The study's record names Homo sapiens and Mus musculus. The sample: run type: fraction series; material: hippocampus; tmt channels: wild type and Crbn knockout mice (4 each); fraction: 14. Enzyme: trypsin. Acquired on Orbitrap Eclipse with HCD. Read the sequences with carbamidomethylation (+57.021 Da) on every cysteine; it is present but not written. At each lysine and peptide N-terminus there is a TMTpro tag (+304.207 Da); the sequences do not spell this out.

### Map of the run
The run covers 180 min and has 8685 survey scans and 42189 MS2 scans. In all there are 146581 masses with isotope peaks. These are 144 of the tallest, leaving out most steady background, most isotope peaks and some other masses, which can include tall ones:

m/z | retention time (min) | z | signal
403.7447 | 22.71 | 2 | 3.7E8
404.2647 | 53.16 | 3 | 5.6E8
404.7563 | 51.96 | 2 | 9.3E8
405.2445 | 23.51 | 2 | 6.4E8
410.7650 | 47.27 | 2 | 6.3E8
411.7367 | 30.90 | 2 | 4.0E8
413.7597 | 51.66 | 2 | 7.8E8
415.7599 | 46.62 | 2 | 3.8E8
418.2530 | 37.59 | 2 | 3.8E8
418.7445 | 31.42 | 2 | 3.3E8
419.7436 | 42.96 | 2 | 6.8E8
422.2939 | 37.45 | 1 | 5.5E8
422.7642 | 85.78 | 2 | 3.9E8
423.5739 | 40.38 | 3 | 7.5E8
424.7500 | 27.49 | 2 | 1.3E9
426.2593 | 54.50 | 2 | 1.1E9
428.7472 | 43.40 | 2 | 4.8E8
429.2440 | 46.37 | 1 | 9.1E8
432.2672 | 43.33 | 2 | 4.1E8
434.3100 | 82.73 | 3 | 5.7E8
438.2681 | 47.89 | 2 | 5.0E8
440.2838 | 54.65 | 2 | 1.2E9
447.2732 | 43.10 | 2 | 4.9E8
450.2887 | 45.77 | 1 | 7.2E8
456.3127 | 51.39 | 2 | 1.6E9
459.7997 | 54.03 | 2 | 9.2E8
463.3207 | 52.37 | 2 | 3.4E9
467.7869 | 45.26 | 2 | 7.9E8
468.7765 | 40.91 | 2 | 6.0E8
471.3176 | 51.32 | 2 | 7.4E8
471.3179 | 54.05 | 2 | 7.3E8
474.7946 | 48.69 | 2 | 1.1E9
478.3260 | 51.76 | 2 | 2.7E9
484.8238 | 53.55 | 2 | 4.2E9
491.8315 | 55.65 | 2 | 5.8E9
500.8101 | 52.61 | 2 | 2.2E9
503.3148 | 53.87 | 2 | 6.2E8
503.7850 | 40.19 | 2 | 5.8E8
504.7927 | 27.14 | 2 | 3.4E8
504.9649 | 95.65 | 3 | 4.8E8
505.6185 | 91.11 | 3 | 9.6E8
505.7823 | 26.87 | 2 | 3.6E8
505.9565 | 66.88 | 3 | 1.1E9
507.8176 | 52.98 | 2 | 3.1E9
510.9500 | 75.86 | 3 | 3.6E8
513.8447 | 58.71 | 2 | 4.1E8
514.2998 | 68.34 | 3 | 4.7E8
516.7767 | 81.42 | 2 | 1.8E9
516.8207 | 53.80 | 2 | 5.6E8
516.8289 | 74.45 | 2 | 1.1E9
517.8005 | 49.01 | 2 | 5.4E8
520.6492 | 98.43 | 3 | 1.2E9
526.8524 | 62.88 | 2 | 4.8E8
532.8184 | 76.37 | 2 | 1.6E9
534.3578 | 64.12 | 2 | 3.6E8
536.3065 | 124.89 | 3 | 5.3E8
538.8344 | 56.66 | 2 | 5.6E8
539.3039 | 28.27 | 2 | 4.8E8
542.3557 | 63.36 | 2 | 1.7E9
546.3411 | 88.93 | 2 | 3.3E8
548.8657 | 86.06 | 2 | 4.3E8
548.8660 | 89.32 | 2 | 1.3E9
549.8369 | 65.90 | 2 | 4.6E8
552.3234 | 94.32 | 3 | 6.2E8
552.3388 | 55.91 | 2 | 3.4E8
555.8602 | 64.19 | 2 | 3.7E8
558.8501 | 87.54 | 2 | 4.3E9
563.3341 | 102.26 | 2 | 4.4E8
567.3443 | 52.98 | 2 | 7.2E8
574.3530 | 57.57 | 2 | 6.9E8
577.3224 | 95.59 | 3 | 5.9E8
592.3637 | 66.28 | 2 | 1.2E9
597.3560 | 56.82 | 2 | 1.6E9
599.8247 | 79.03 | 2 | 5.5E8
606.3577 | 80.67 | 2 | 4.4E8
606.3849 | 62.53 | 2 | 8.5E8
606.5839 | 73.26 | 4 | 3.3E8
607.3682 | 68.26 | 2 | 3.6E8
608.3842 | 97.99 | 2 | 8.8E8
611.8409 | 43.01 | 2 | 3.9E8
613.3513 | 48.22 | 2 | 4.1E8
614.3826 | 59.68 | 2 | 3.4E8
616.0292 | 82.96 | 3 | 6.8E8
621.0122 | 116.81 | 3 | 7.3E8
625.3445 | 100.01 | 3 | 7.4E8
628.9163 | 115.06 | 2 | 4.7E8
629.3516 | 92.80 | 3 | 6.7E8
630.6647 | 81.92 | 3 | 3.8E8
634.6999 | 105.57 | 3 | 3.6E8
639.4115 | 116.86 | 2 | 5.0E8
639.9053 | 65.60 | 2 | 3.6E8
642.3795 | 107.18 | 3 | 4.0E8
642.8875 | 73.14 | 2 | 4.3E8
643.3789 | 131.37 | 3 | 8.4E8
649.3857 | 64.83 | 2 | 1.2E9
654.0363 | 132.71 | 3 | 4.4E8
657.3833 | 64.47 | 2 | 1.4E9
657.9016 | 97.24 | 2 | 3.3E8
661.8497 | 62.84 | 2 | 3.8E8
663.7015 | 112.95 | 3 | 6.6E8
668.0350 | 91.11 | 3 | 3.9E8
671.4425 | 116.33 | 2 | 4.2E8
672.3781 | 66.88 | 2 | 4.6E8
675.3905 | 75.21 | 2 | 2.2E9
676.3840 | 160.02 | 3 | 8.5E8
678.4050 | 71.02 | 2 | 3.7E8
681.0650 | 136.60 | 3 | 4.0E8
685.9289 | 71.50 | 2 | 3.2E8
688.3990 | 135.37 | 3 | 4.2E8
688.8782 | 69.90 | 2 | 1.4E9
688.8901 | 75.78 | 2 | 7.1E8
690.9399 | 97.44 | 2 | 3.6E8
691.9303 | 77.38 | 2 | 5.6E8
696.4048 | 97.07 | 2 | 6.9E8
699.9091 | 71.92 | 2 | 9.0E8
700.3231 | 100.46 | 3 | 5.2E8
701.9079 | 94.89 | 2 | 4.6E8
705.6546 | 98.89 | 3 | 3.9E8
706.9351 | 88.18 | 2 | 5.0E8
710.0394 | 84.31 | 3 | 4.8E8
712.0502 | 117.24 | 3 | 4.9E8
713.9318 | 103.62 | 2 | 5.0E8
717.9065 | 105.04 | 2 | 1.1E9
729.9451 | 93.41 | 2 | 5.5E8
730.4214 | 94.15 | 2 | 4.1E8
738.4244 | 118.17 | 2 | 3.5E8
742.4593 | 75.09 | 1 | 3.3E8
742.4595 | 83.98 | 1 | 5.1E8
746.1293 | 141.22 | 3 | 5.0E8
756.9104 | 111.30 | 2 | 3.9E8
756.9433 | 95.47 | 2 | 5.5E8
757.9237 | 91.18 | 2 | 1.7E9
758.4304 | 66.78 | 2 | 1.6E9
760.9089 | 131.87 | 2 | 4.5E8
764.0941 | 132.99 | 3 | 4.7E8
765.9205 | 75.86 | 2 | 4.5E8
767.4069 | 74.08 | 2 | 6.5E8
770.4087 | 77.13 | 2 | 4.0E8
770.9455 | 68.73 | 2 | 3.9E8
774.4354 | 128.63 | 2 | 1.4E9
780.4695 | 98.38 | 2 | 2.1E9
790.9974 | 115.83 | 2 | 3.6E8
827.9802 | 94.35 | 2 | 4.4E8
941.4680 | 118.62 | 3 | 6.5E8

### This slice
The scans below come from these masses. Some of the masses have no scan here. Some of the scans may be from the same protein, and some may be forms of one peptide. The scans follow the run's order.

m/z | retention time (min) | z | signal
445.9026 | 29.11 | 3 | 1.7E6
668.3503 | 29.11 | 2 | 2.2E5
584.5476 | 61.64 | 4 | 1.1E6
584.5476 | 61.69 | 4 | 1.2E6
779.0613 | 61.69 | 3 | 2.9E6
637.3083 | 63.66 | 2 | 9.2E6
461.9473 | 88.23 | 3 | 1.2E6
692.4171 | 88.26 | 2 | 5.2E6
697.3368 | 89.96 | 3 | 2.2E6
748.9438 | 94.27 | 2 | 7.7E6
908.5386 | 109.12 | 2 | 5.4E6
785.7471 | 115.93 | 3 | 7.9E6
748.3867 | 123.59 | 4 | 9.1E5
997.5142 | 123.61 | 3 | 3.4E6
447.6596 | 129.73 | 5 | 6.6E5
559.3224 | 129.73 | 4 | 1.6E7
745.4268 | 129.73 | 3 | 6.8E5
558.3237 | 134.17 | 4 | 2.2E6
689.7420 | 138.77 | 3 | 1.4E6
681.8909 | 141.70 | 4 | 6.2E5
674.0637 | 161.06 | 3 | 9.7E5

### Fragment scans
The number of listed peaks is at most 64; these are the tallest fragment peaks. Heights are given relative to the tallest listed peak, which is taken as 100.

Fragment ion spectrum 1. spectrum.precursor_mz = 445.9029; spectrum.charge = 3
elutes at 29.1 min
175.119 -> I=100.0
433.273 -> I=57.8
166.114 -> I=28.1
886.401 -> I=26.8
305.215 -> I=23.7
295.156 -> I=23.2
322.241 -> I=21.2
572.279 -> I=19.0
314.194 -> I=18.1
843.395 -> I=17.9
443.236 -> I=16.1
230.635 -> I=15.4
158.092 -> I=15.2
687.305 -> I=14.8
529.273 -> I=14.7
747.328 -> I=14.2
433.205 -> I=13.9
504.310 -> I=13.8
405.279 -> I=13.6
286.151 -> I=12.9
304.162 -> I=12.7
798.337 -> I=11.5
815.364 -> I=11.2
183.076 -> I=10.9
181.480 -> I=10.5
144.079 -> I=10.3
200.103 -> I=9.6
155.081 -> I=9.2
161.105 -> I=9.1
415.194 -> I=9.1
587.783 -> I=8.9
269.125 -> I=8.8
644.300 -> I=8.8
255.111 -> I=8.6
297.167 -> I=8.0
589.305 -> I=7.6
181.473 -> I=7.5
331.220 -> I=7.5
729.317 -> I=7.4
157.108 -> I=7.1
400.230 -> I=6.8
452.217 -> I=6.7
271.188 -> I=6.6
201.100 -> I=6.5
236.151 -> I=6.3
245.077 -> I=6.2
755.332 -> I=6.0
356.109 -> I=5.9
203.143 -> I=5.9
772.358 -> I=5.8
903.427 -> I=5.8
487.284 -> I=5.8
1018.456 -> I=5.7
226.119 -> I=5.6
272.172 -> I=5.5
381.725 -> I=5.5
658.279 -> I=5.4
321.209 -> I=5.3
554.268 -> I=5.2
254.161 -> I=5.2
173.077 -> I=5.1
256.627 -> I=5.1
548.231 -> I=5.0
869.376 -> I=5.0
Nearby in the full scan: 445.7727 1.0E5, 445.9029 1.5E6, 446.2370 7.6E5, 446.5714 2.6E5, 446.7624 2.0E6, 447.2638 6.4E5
Peptide candidates:
1) QAQDEERR [99%]
Source protein: Arf-GAP with SH3 domain, ANK repeat and PH domain-containing protein 2 (Asap2, Q7SIG6)
Assigned peaks: 175.119 = y1 | 331.220 = y2 | 166.114 = y2^2+ | 230.635 = y3^2+ | 589.305 = y4 | 295.156 = y4^2+ | 903.427 = y7 | 452.217 = y7^2+ | 433.273 = b1 | 504.310 = b2 | 157.108 = y1-18 | 158.092 = y1-17 | 314.194 = y2-17 | 443.236 = y3-17 | 572.279 = y4-17 | 286.151 = y4-18^2+ | 687.305 = y5-17 | 815.364 = y6-17 | 886.401 = y7-17 | 487.284 = b2-17 | 405.279 = a1 | 200.103 = int AQ | 245.077 = int DE | 415.194 = int EER | 305.215 = whole tag

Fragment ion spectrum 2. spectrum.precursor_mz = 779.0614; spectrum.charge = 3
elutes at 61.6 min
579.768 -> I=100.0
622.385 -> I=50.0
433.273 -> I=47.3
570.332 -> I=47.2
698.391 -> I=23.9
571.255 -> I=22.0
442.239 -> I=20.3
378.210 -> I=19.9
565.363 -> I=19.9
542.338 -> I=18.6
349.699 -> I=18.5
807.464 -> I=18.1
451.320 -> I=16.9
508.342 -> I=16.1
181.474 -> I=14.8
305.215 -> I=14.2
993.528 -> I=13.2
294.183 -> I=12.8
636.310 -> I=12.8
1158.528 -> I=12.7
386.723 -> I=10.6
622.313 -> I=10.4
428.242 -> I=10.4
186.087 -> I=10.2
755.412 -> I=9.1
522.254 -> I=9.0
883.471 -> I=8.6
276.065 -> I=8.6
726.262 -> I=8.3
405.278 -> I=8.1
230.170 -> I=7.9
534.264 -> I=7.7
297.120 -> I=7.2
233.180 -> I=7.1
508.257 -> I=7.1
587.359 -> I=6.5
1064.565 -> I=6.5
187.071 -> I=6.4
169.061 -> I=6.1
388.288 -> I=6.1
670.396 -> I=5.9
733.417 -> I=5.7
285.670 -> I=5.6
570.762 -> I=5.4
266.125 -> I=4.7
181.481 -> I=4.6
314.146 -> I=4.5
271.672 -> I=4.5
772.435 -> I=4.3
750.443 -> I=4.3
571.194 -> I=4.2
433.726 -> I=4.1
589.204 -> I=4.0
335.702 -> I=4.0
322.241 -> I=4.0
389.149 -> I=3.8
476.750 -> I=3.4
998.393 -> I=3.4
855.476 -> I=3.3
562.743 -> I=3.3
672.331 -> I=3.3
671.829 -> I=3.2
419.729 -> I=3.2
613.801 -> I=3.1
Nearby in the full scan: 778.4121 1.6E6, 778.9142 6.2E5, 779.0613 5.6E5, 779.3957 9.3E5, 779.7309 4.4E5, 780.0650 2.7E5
Peptide candidates:
1) QHQGQCDLAGEGQGGGK [99%]
Source protein: Elongation factor-like GTPase 1 (Efl1, Q8C0D5)
Assigned peaks: 451.320 = y1 | 508.342 = y2 | 565.363 = y3 | 622.385 = y4 | 750.443 = y5 | 807.464 = y6 | 993.528 = y8 | 1064.565 = y9 | 433.273 = b1 | 570.332 = b2 | 285.670 = b2^2+ | 698.391 = b3 | 349.699 = b3^2+ | 755.412 = b4 | 378.210 = b4^2+ | 883.471 = b5 | 442.239 = b5^2+ | 522.254 = b6^2+ | 1158.528 = b7 | 579.768 = b7^2+ | 636.310 = b8^2+ | 671.829 = b9^2+ | 733.417 = y5-17 | 433.726 = b5-17^2+ | 570.762 = b7-18^2+ | 571.255 = b7-17^2+ | 405.278 = a1 | 542.338 = a2 | 670.396 = a3 | 855.476 = a5 | 169.061 = int GE-18 | 186.087 = int QG | 187.071 = int GE | 266.125 = int HQ | 276.065 = int CD | 314.146 = int QGQ | 389.149 = int CDL | 305.215 = whole tag | 672.331 = b9^2+ M+1

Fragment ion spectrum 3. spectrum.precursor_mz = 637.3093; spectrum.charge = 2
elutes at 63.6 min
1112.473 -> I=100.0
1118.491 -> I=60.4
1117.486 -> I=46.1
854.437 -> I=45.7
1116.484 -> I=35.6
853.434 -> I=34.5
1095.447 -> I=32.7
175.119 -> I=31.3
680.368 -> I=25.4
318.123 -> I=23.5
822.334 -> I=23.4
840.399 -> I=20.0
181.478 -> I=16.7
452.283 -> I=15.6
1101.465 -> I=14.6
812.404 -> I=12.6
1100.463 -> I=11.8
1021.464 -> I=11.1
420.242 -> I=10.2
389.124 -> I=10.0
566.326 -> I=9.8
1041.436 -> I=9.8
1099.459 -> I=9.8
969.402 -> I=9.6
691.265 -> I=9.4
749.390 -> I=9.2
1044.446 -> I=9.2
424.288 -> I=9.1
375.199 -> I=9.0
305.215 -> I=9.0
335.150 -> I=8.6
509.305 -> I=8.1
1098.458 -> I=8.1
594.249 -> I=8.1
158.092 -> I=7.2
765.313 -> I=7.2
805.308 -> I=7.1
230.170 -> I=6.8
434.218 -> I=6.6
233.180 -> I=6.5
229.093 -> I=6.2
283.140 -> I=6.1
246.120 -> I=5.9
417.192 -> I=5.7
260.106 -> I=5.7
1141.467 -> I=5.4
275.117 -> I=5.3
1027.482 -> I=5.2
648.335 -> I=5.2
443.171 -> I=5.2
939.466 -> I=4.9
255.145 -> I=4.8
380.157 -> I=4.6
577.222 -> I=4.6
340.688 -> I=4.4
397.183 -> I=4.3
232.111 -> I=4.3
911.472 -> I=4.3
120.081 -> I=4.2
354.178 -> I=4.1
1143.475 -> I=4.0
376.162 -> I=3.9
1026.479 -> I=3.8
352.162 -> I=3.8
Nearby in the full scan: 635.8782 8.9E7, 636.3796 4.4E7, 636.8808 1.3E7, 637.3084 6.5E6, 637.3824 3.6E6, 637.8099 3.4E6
Peptide candidates:
1) FGGNCVCR [99%]
Source protein: Arf-GAP with SH3 domain, ANK repeat and PH domain-containing protein 2 (Asap2, Q7SIG6)
Assigned peaks: 175.119 = y1 | 335.150 = y2 | 434.218 = y3 | 594.249 = y4 | 765.313 = y6 | 822.334 = y7 | 452.283 = b1 | 509.305 = b2 | 566.326 = b3 | 680.368 = b4 | 840.399 = b5 | 939.466 = b6 | 158.092 = y1-17 | 318.123 = y2-17 | 417.192 = y3-17 | 577.222 = y4-17 | 691.265 = y5-17 | 805.308 = y7-17 | 424.288 = a1 | 812.404 = a5 | 911.472 = a6 | 229.093 = int GGN | 389.124 = int GGNC | 120.081 = imm(F) | 305.215 = whole tag

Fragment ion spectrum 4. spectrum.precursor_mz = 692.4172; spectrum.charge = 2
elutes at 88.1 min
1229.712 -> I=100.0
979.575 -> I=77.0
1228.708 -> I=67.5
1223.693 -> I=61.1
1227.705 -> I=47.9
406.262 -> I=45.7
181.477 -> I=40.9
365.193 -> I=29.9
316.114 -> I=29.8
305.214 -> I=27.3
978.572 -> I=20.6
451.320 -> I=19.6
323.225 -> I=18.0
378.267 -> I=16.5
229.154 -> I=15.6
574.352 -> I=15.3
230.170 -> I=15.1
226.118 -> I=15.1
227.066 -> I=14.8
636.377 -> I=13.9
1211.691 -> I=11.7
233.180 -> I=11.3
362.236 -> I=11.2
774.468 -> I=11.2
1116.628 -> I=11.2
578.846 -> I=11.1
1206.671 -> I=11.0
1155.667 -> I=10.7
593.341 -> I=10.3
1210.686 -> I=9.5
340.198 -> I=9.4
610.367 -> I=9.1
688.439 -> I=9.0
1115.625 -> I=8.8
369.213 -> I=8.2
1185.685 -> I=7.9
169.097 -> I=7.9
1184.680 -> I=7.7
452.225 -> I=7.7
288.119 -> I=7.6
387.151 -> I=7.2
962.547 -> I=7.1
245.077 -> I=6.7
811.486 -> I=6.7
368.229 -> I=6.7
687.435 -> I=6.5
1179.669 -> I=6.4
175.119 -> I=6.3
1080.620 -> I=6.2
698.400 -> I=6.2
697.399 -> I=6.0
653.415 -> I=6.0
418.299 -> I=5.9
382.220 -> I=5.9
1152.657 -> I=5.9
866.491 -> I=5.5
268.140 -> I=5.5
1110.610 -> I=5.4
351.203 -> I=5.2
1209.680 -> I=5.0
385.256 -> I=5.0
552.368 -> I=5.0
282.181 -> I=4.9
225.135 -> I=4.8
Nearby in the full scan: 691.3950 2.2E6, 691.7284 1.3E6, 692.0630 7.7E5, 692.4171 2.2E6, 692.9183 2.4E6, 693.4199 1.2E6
Peptide candidates:
1) TPALSPQRPL [99%]
Source protein: Synapsin-2 (Syn2, Q64332)
Assigned peaks: 229.154 = y2 | 385.256 = y3 | 610.367 = y5 | 697.399 = y6 | 978.572 = y9 | 406.262 = b1 | 574.352 = b3 | 687.435 = b4 | 774.468 = b5 | 368.229 = y3-17 | 593.341 = y5-17 | 340.198 = y6-18^2+ | 378.267 = a1 | 305.214 = whole tag

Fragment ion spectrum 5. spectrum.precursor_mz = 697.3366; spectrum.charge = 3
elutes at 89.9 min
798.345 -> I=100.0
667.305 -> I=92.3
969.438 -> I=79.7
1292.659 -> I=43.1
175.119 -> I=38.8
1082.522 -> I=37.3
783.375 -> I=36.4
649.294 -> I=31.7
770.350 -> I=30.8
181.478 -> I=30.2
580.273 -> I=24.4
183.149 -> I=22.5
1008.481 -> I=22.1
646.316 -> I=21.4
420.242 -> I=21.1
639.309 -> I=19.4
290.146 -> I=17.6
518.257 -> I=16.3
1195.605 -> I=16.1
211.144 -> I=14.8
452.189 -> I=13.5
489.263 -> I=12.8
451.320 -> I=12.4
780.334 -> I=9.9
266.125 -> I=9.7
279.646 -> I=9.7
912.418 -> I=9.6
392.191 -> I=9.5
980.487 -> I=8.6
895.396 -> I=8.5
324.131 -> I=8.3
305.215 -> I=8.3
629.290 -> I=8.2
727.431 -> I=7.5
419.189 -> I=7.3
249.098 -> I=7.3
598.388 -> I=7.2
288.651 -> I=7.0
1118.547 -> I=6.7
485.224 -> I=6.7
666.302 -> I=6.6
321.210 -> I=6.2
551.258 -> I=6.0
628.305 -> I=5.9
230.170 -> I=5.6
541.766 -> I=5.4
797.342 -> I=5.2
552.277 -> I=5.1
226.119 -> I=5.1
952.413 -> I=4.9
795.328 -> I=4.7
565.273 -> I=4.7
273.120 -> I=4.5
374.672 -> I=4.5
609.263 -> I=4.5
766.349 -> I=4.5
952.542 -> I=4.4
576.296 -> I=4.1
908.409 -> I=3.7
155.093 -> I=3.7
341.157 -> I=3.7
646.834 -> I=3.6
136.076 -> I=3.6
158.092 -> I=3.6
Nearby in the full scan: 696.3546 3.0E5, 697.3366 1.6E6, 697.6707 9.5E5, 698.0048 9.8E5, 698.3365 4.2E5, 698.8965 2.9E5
Peptide candidates:
1) DCSMPLIGEHQVEDR [99%]
Source protein: Synapsin-2 (Syn2, Q64332)
Assigned peaks: 175.119 = y1 | 290.146 = y2 | 419.189 = y3 | 518.257 = y4 | 646.316 = y5 | 783.375 = y6 | 392.191 = y6^2+ | 912.418 = y7 | 969.438 = y8 | 485.224 = y8^2+ | 1082.522 = y9 | 541.766 = y9^2+ | 1195.605 = y10 | 1292.659 = y11 | 646.834 = y11^2+ | 420.242 = b1 | 580.273 = b2 | 667.305 = b3 | 798.345 = b4 | 895.396 = b5 | 1008.481 = b6 | 158.092 = y1-17 | 273.120 = y2-17 | 628.305 = y5-18 | 629.290 = y5-17 | 766.349 = y6-17 | 952.413 = y8-17 | 649.294 = b3-18 | 780.334 = b4-18 | 552.277 = a2 | 639.309 = a3 | 770.350 = a4 | 980.487 = a6 | 183.149 = int PL-28 | 211.144 = int PL | 266.125 = int HQ | 324.131 = int GEH | 452.189 = int GEHQ | 305.215 = whole tag

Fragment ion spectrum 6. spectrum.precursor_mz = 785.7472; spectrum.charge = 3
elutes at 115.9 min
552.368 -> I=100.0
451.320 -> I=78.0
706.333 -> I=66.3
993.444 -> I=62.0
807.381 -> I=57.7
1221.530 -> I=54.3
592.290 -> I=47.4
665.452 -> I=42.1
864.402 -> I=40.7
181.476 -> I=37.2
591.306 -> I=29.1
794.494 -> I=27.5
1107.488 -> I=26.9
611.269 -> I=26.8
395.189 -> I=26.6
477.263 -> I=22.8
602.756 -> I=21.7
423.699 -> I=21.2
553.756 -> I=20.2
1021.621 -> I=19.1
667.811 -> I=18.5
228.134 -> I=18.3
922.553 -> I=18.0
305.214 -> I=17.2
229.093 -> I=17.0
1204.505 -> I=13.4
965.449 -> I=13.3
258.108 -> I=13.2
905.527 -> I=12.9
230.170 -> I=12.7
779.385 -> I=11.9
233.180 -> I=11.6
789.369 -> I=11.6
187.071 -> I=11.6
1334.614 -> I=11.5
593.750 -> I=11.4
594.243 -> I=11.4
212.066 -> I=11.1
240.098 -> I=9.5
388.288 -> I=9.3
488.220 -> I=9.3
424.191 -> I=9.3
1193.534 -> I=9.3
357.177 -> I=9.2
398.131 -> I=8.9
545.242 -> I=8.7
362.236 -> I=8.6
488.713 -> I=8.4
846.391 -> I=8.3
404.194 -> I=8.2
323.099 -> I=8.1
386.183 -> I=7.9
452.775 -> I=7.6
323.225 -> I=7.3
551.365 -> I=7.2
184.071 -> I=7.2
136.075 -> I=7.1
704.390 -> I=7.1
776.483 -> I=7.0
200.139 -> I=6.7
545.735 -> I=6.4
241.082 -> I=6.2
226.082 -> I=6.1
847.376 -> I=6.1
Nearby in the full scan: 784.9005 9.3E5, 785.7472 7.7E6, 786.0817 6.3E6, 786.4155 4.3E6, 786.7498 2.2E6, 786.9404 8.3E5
Peptide candidates:
1) GDDNTGENNIVQELTK [99%]
Source protein: Arf-GAP with SH3 domain, ANK repeat and PH domain-containing protein 2 (Asap2, Q7SIG6)
Assigned peaks: 451.320 = y1 | 552.368 = y2 | 665.452 = y3 | 794.494 = y4 | 922.553 = y5 | 1021.621 = y6 | 362.236 = b1 | 477.263 = b2 | 592.290 = b3 | 706.333 = b4 | 807.381 = b5 | 864.402 = b6 | 993.444 = b7 | 1107.488 = b8 | 1221.530 = b9 | 1334.614 = b10 | 776.483 = y4-18 | 905.527 = y5-17 | 452.775 = y5-18^2+ | 789.369 = b5-18 | 846.391 = b6-18 | 847.376 = b6-17 | 1204.505 = b9-17 | 779.385 = a5 | 965.449 = a7 | 1193.534 = a9 | 187.071 = int GE | 200.139 = int NI-28 | 228.134 = int NI | 229.093 = int NN | 240.098 = int QE-18 | 258.108 = int QE | 357.177 = int VQE | 305.214 = whole tag

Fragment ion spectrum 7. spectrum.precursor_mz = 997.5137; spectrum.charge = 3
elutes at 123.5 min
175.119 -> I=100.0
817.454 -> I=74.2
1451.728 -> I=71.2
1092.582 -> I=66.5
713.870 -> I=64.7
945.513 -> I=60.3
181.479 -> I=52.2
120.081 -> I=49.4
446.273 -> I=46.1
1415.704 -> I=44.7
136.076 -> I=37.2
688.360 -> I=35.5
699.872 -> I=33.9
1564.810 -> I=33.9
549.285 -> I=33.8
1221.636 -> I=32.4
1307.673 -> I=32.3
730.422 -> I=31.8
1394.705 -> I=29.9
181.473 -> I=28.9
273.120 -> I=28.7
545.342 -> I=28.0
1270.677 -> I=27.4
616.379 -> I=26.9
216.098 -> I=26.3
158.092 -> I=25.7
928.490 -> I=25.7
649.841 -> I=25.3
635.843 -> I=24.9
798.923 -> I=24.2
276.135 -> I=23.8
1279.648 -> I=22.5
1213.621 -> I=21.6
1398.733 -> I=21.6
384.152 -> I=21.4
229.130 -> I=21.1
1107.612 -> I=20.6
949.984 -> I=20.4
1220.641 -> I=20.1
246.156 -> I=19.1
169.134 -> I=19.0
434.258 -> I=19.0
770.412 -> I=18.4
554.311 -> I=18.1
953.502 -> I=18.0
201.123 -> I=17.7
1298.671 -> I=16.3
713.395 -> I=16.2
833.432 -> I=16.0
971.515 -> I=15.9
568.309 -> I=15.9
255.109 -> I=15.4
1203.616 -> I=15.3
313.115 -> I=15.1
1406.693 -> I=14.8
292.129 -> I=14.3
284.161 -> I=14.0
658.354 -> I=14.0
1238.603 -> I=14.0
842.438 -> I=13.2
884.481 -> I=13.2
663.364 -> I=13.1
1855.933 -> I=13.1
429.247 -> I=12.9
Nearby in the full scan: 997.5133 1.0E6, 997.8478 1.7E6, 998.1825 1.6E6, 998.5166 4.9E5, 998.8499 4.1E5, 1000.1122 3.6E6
Peptide candidates:
1) EDRPVSFYQLGSSQFQSNAVSLAR [99%]
Source protein: Arf-GAP with SH3 domain, ANK repeat and PH domain-containing protein 2 (Asap2, Q7SIG6)
Assigned peaks: 175.119 = y1 | 246.156 = y2 | 446.273 = y4 | 545.342 = y5 | 616.379 = y6 | 730.422 = y7 | 817.454 = y8 | 945.513 = y9 | 1092.582 = y10 | 1220.641 = y11 | 1307.673 = y12 | 1394.705 = y13 | 1451.728 = y14 | 1564.810 = y15 | 1855.933 = y17 | 1221.636 = y22^2+ | 434.258 = b1 | 549.285 = b2 | 568.309 = b7^2+ | 1298.671 = b8 | 649.841 = b8^2+ | 713.870 = b9^2+ | 770.412 = b10^2+ | 798.923 = b11^2+ | 842.438 = b12^2+ | 949.984 = b14^2+ | 158.092 = y1-17 | 229.130 = y2-17 | 429.247 = y4-17 | 713.395 = y7-17 | 928.490 = y9-17 | 1203.616 = y11-17 | 688.360 = b3-17 | 884.481 = b5-17 | 971.515 = b6-17 | 833.432 = b12-18^2+ | 1270.677 = a8 | 201.123 = int SL | 216.098 = int SQ | 255.109 = int SNA-18 | 273.120 = int SNA | 276.135 = int QF | 284.161 = int PVS | 292.129 = int YQ | 120.081 = imm(F) | 136.076 = imm(Y)

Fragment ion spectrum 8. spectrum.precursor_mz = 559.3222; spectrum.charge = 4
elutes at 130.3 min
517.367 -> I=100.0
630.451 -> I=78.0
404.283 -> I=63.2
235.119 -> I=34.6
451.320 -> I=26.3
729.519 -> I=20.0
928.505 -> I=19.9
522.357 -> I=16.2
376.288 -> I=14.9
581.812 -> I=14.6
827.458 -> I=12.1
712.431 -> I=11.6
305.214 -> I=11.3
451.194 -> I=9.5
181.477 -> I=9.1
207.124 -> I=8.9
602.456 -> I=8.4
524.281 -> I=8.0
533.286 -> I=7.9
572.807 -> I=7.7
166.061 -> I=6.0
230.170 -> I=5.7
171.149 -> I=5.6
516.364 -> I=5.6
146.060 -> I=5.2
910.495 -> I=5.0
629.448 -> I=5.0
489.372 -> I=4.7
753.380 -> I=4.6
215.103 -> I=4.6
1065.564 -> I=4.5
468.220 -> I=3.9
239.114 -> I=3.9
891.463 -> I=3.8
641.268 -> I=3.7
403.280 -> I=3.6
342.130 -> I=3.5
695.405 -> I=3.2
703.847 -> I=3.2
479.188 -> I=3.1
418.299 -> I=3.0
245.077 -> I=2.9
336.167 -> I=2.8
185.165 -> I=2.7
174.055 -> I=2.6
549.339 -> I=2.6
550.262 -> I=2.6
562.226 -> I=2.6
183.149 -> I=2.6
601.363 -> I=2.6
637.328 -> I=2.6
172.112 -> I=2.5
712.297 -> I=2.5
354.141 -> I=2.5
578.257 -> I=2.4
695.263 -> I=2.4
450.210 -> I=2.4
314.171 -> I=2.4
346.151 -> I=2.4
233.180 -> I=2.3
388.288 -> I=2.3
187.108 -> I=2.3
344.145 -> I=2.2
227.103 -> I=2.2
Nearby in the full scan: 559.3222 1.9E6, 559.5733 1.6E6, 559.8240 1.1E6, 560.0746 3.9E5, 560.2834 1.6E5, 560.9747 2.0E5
Peptide candidates:
1) VLLVVDEPHTDW[Trp->Kynurenin]AK [90%]
Source protein: Synapsin-2 (Syn2, Q64332)
Assigned peaks: 451.320 = y1 | 522.357 = y2 | 712.431 = y3 | 827.458 = y4 | 928.505 = y5 | 1065.564 = y6 | 533.286 = y6^2+ | 581.812 = y7^2+ | 703.847 = y9^2+ | 753.380 = y10^2+ | 404.283 = b1 | 517.367 = b2 | 630.451 = b3 | 729.519 = b4 | 695.405 = y3-17 | 910.495 = y5-18 | 524.281 = y6-18^2+ | 572.807 = y7-18^2+ | 637.328 = y8-18^2+ | 376.288 = a1 | 489.372 = a2 | 602.456 = a3 | 187.108 = int VD-28 | 207.124 = int PH-28 | 215.103 = int VD | 227.103 = int EP | 235.119 = int PH | 239.114 = int HT | 245.077 = int DE | 314.171 = int VVD | 336.167 = int PHT | 342.130 = int DEP | 344.145 = int VDE | 354.141 = int HTD | 451.194 = int PHTD | 479.188 = int DEPH | 641.268 = int PHTDW[Trp->Kynurenin] | 305.214 = whole tag

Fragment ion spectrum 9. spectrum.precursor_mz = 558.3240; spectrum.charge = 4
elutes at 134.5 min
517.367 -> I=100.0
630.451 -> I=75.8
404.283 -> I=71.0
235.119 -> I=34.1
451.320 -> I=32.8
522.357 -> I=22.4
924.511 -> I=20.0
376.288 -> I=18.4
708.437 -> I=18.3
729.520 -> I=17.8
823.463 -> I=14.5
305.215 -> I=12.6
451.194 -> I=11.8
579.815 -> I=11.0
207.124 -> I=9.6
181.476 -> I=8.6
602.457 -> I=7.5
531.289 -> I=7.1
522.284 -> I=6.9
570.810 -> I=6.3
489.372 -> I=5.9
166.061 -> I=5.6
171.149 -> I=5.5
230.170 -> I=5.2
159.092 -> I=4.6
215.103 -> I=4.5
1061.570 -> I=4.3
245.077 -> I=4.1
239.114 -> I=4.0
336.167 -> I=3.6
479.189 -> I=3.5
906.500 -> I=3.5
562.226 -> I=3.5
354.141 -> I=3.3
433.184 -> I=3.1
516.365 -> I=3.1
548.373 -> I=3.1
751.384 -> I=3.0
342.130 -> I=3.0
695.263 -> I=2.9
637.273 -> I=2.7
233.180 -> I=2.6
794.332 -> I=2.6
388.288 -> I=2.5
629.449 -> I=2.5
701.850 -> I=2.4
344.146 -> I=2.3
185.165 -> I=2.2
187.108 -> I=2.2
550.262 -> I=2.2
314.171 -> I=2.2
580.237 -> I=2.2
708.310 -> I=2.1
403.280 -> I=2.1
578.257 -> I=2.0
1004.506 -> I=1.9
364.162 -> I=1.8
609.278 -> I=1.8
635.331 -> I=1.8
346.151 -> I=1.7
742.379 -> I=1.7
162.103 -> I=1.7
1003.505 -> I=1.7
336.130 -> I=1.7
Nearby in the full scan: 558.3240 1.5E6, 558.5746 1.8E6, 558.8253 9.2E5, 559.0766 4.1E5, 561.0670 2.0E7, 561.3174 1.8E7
Relative to scan 8, the neutral mass is about 3.99 Da lighter. The peaks in common include that scan's b1, b2, b3, b4, y1 and y2. Moved by the same mass, divided by the ion's charge: that scan's y3 to 708.437, y4 to 823.463, y5 to 924.511, y6 to 1061.570, y6^2+ to 531.289.
Peptide candidates:
1) VLLVVDEPHTDWAK [99%]
Source protein: Synapsin-2 (Syn2, Q64332)
Assigned peaks: 451.320 = y1 | 522.357 = y2 | 708.437 = y3 | 823.463 = y4 | 924.511 = y5 | 1061.570 = y6 | 531.289 = y6^2+ | 579.815 = y7^2+ | 701.850 = y9^2+ | 751.384 = y10^2+ | 404.283 = b1 | 517.367 = b2 | 630.451 = b3 | 729.520 = b4 | 906.500 = y5-18 | 522.284 = y6-18^2+ | 570.810 = y7-18^2+ | 635.331 = y8-18^2+ | 742.379 = y10-18^2+ | 376.288 = a1 | 489.372 = a2 | 602.457 = a3 | 187.108 = int VD-28 | 207.124 = int PH-28 | 215.103 = int VD | 235.119 = int PH | 239.114 = int HT | 245.077 = int DE | 314.171 = int VVD | 336.130 = int HTD-18 | 336.167 = int PHT | 342.130 = int DEP | 344.146 = int VDE | 346.151 = int EPH-18 | 354.141 = int HTD | 364.162 = int EPH | 451.194 = int PHTD | 479.189 = int DEPH | 637.273 = int PHTDW | 708.310 = int PHTDWA | 159.092 = imm(W) | 305.215 = whole tag

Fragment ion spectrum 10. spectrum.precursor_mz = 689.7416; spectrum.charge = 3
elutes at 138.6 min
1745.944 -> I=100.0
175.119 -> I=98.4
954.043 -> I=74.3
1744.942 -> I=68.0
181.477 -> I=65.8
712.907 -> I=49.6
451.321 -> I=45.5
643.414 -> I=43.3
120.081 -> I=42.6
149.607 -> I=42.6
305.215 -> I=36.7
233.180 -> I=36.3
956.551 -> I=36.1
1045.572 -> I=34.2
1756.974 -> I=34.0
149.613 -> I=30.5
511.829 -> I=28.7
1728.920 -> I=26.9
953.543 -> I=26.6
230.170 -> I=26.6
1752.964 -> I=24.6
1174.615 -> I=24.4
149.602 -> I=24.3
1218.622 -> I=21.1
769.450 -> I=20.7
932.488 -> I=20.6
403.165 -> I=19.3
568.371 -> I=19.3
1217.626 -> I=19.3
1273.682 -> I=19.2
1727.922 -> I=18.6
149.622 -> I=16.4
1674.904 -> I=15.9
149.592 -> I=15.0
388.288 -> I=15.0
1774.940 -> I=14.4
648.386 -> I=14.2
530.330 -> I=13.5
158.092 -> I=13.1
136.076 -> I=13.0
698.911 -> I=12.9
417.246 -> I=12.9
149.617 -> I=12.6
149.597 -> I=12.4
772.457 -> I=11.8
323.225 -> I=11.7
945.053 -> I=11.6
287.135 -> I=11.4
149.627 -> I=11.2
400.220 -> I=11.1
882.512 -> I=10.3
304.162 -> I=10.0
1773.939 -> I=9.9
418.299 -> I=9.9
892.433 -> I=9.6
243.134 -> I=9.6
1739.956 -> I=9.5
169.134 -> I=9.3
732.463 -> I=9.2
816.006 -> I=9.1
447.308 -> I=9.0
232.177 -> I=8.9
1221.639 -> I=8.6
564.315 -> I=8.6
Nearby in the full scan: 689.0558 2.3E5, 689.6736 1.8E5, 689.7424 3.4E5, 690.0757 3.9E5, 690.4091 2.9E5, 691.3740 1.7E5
Peptide candidates:
1) GKVEICELLLER [99%]
Source protein: Protein TANC1 (Tanc1, Q0VGY8)
Assigned peaks: 175.119 = y1 | 304.162 = y2 | 417.246 = y3 | 530.330 = y4 | 643.414 = y5 | 772.457 = y6 | 932.488 = y7 | 1045.572 = y8 | 1174.615 = y9 | 1273.682 = y10 | 447.308 = b3^2+ | 511.829 = b4^2+ | 568.371 = b5^2+ | 648.386 = b6^2+ | 712.907 = b7^2+ | 769.450 = b8^2+ | 158.092 = y1-17 | 287.135 = y2-17 | 400.220 = y3-17 | 403.165 = int EIC | 305.215 = whole tag

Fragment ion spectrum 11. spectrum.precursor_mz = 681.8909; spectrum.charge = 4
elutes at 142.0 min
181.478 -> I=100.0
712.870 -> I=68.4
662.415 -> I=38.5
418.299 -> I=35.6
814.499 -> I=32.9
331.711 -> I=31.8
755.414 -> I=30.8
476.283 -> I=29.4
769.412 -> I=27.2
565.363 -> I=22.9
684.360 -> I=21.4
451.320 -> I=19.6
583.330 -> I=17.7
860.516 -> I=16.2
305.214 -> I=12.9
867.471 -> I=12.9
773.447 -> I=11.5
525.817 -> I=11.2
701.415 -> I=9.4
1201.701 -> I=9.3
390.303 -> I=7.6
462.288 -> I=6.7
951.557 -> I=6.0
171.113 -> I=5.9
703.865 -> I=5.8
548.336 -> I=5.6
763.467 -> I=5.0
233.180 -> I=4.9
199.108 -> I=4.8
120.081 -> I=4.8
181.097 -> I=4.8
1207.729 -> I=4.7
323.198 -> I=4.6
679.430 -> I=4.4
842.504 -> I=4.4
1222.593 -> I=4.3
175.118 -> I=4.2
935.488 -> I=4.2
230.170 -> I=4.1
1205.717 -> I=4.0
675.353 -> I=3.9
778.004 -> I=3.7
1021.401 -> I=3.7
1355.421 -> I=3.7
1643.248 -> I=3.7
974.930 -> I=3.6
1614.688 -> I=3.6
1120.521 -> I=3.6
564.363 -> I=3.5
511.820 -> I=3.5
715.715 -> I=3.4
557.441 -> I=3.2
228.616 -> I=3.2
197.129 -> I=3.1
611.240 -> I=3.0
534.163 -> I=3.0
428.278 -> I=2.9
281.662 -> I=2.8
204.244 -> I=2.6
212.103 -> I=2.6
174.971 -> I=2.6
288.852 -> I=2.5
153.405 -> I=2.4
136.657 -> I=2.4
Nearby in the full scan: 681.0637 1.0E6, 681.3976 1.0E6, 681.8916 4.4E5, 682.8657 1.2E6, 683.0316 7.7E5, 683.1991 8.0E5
Peptide candidates:
1) IPEGIHVDSDGLITIPTPNK [99%]
Source protein: Elongation factor-like GTPase 1 (Efl1, Q8C0D5)
Assigned peaks: 451.320 = y1 | 565.363 = y2 | 662.415 = y3 | 331.711 = y3^2+ | 763.467 = y4 | 860.516 = y5 | 418.299 = b1 | 701.415 = b4 | 814.499 = b5 | 951.557 = b6 | 476.283 = b6^2+ | 525.817 = b7^2+ | 583.330 = b8^2+ | 684.360 = b10^2+ | 712.870 = b11^2+ | 769.412 = b12^2+ | 548.336 = y2-17 | 323.198 = y3-17^2+ | 842.504 = y5-18 | 675.353 = b10-18^2+ | 703.865 = b11-18^2+ | 867.471 = b14-18^2+ | 390.303 = a1 | 171.113 = int GI | 181.097 = int PT-18 | 199.108 = int PT | 212.103 = int PN | 305.214 = whole tag

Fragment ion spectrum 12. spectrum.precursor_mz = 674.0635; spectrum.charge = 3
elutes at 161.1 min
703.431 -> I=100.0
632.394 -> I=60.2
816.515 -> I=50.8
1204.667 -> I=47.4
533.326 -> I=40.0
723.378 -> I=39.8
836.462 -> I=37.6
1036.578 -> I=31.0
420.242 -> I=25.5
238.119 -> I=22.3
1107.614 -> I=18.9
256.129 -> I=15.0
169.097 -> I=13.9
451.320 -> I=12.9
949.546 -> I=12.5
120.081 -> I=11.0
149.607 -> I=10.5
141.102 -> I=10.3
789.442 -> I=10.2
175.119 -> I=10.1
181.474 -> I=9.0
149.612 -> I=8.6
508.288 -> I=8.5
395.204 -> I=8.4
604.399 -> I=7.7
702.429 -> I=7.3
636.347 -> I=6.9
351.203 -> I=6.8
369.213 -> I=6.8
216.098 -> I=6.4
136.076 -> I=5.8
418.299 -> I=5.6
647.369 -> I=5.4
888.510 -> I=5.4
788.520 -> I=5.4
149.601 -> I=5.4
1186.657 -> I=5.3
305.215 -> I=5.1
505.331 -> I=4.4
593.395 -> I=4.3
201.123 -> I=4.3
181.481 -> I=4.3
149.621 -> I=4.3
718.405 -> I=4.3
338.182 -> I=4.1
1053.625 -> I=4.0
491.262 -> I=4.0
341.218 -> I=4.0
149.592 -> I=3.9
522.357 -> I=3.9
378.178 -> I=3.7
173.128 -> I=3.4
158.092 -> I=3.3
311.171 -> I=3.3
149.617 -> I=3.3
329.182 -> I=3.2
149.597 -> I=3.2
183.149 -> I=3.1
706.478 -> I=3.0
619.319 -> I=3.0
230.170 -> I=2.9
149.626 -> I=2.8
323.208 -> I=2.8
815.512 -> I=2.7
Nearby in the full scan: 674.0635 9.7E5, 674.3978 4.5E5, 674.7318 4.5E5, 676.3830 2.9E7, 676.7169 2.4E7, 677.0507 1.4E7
Peptide candidates:
1) DLVALPASLISQIGYR [99%]
Source protein: Nucleus accumbens-associated protein 2 (Nacc2, Q9DCM7)
Assigned peaks: 175.119 = y1 | 338.182 = y2 | 395.204 = y3 | 508.288 = y4 | 636.347 = y5 | 723.378 = y6 | 836.462 = y7 | 949.546 = y8 | 1036.578 = y9 | 1107.614 = y10 | 1204.667 = y11 | 420.242 = b1 | 533.326 = b2 | 632.394 = b3 | 703.431 = b4 | 816.515 = b5 | 158.092 = y1-17 | 378.178 = y3-17 | 491.262 = y4-17 | 619.319 = y5-17 | 1186.657 = y11-18 | 1053.625 = b8-18 | 505.331 = a2 | 604.399 = a3 | 788.520 = a5 | 141.102 = int PA-28 | 169.097 = int PA | 173.128 = int SL-28 | 201.123 = int SL | 216.098 = int SQ | 238.119 = int PAS-18 | 256.129 = int PAS | 311.171 = int ISQ-18 | 329.182 = int ISQ | 369.213 = int LPAS | 136.076 = imm(Y) | 305.215 = whole tag

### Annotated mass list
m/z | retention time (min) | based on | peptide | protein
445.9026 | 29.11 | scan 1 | QAQDEERR | Asap2
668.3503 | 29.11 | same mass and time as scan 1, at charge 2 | QAQDEERR | Asap2
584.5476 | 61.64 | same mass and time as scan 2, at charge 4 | QHQGQCDLAGEGQGGGK | Efl1
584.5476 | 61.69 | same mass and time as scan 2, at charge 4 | QHQGQCDLAGEGQGGGK | Efl1
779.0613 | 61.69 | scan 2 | QHQGQCDLAGEGQGGGK | Efl1
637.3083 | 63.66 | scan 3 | FGGNCVCR | Asap2
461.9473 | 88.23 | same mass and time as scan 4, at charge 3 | TPALSPQRPL | Syn2
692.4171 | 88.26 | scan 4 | TPALSPQRPL | Syn2
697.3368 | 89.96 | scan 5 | DCSMPLIGEHQVEDR | Syn2
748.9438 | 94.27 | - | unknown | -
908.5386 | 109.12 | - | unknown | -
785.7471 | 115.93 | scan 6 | GDDNTGENNIVQELTK | Asap2
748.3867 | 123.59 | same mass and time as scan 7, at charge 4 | EDRPVSFYQLGSSQFQSNAVSLAR | Asap2
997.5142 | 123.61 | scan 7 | EDRPVSFYQLGSSQFQSNAVSLAR | Asap2
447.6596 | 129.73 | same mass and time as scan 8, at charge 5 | VLLVVDEPHTDW[Trp->Kynurenin]AK | Syn2
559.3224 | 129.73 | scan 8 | VLLVVDEPHTDW[Trp->Kynurenin]AK | Syn2
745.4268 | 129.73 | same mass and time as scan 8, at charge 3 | VLLVVDEPHTDW[Trp->Kynurenin]AK | Syn2
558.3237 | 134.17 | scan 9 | VLLVVDEPHTDWAK | Syn2
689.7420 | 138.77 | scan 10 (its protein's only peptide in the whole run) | GKVEICELLLER | Tanc1 (rests on one peptide)
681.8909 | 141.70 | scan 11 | IPEGIHVDSDGLITIPTPNK | Efl1
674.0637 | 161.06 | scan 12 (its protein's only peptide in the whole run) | DLVALPASLISQIGYR | Nacc2 (rests on one peptide)

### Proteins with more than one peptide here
- Scans 1, 3, 6 and 7: 4 peptides of Arf-GAP with SH3 domain, ANK repeat and PH domain-containing protein 2 (Asap2, Q7SIG6). These scans cover residues 82-89, 257-264, 409-424 and 720-743 of its 958 residues.
- Scans 2 and 11: 2 peptides of Elongation factor-like GTPase 1 (Efl1, Q8C0D5). These scans cover residues 728-747 and 911-927 of its 1127 residues.
- Scans 4, 5, 8 and 9: 3 peptides of Synapsin-2 (Syn2, Q64332). These scans cover residues 116-129, 390-404 and 422-431 of its 586 residues.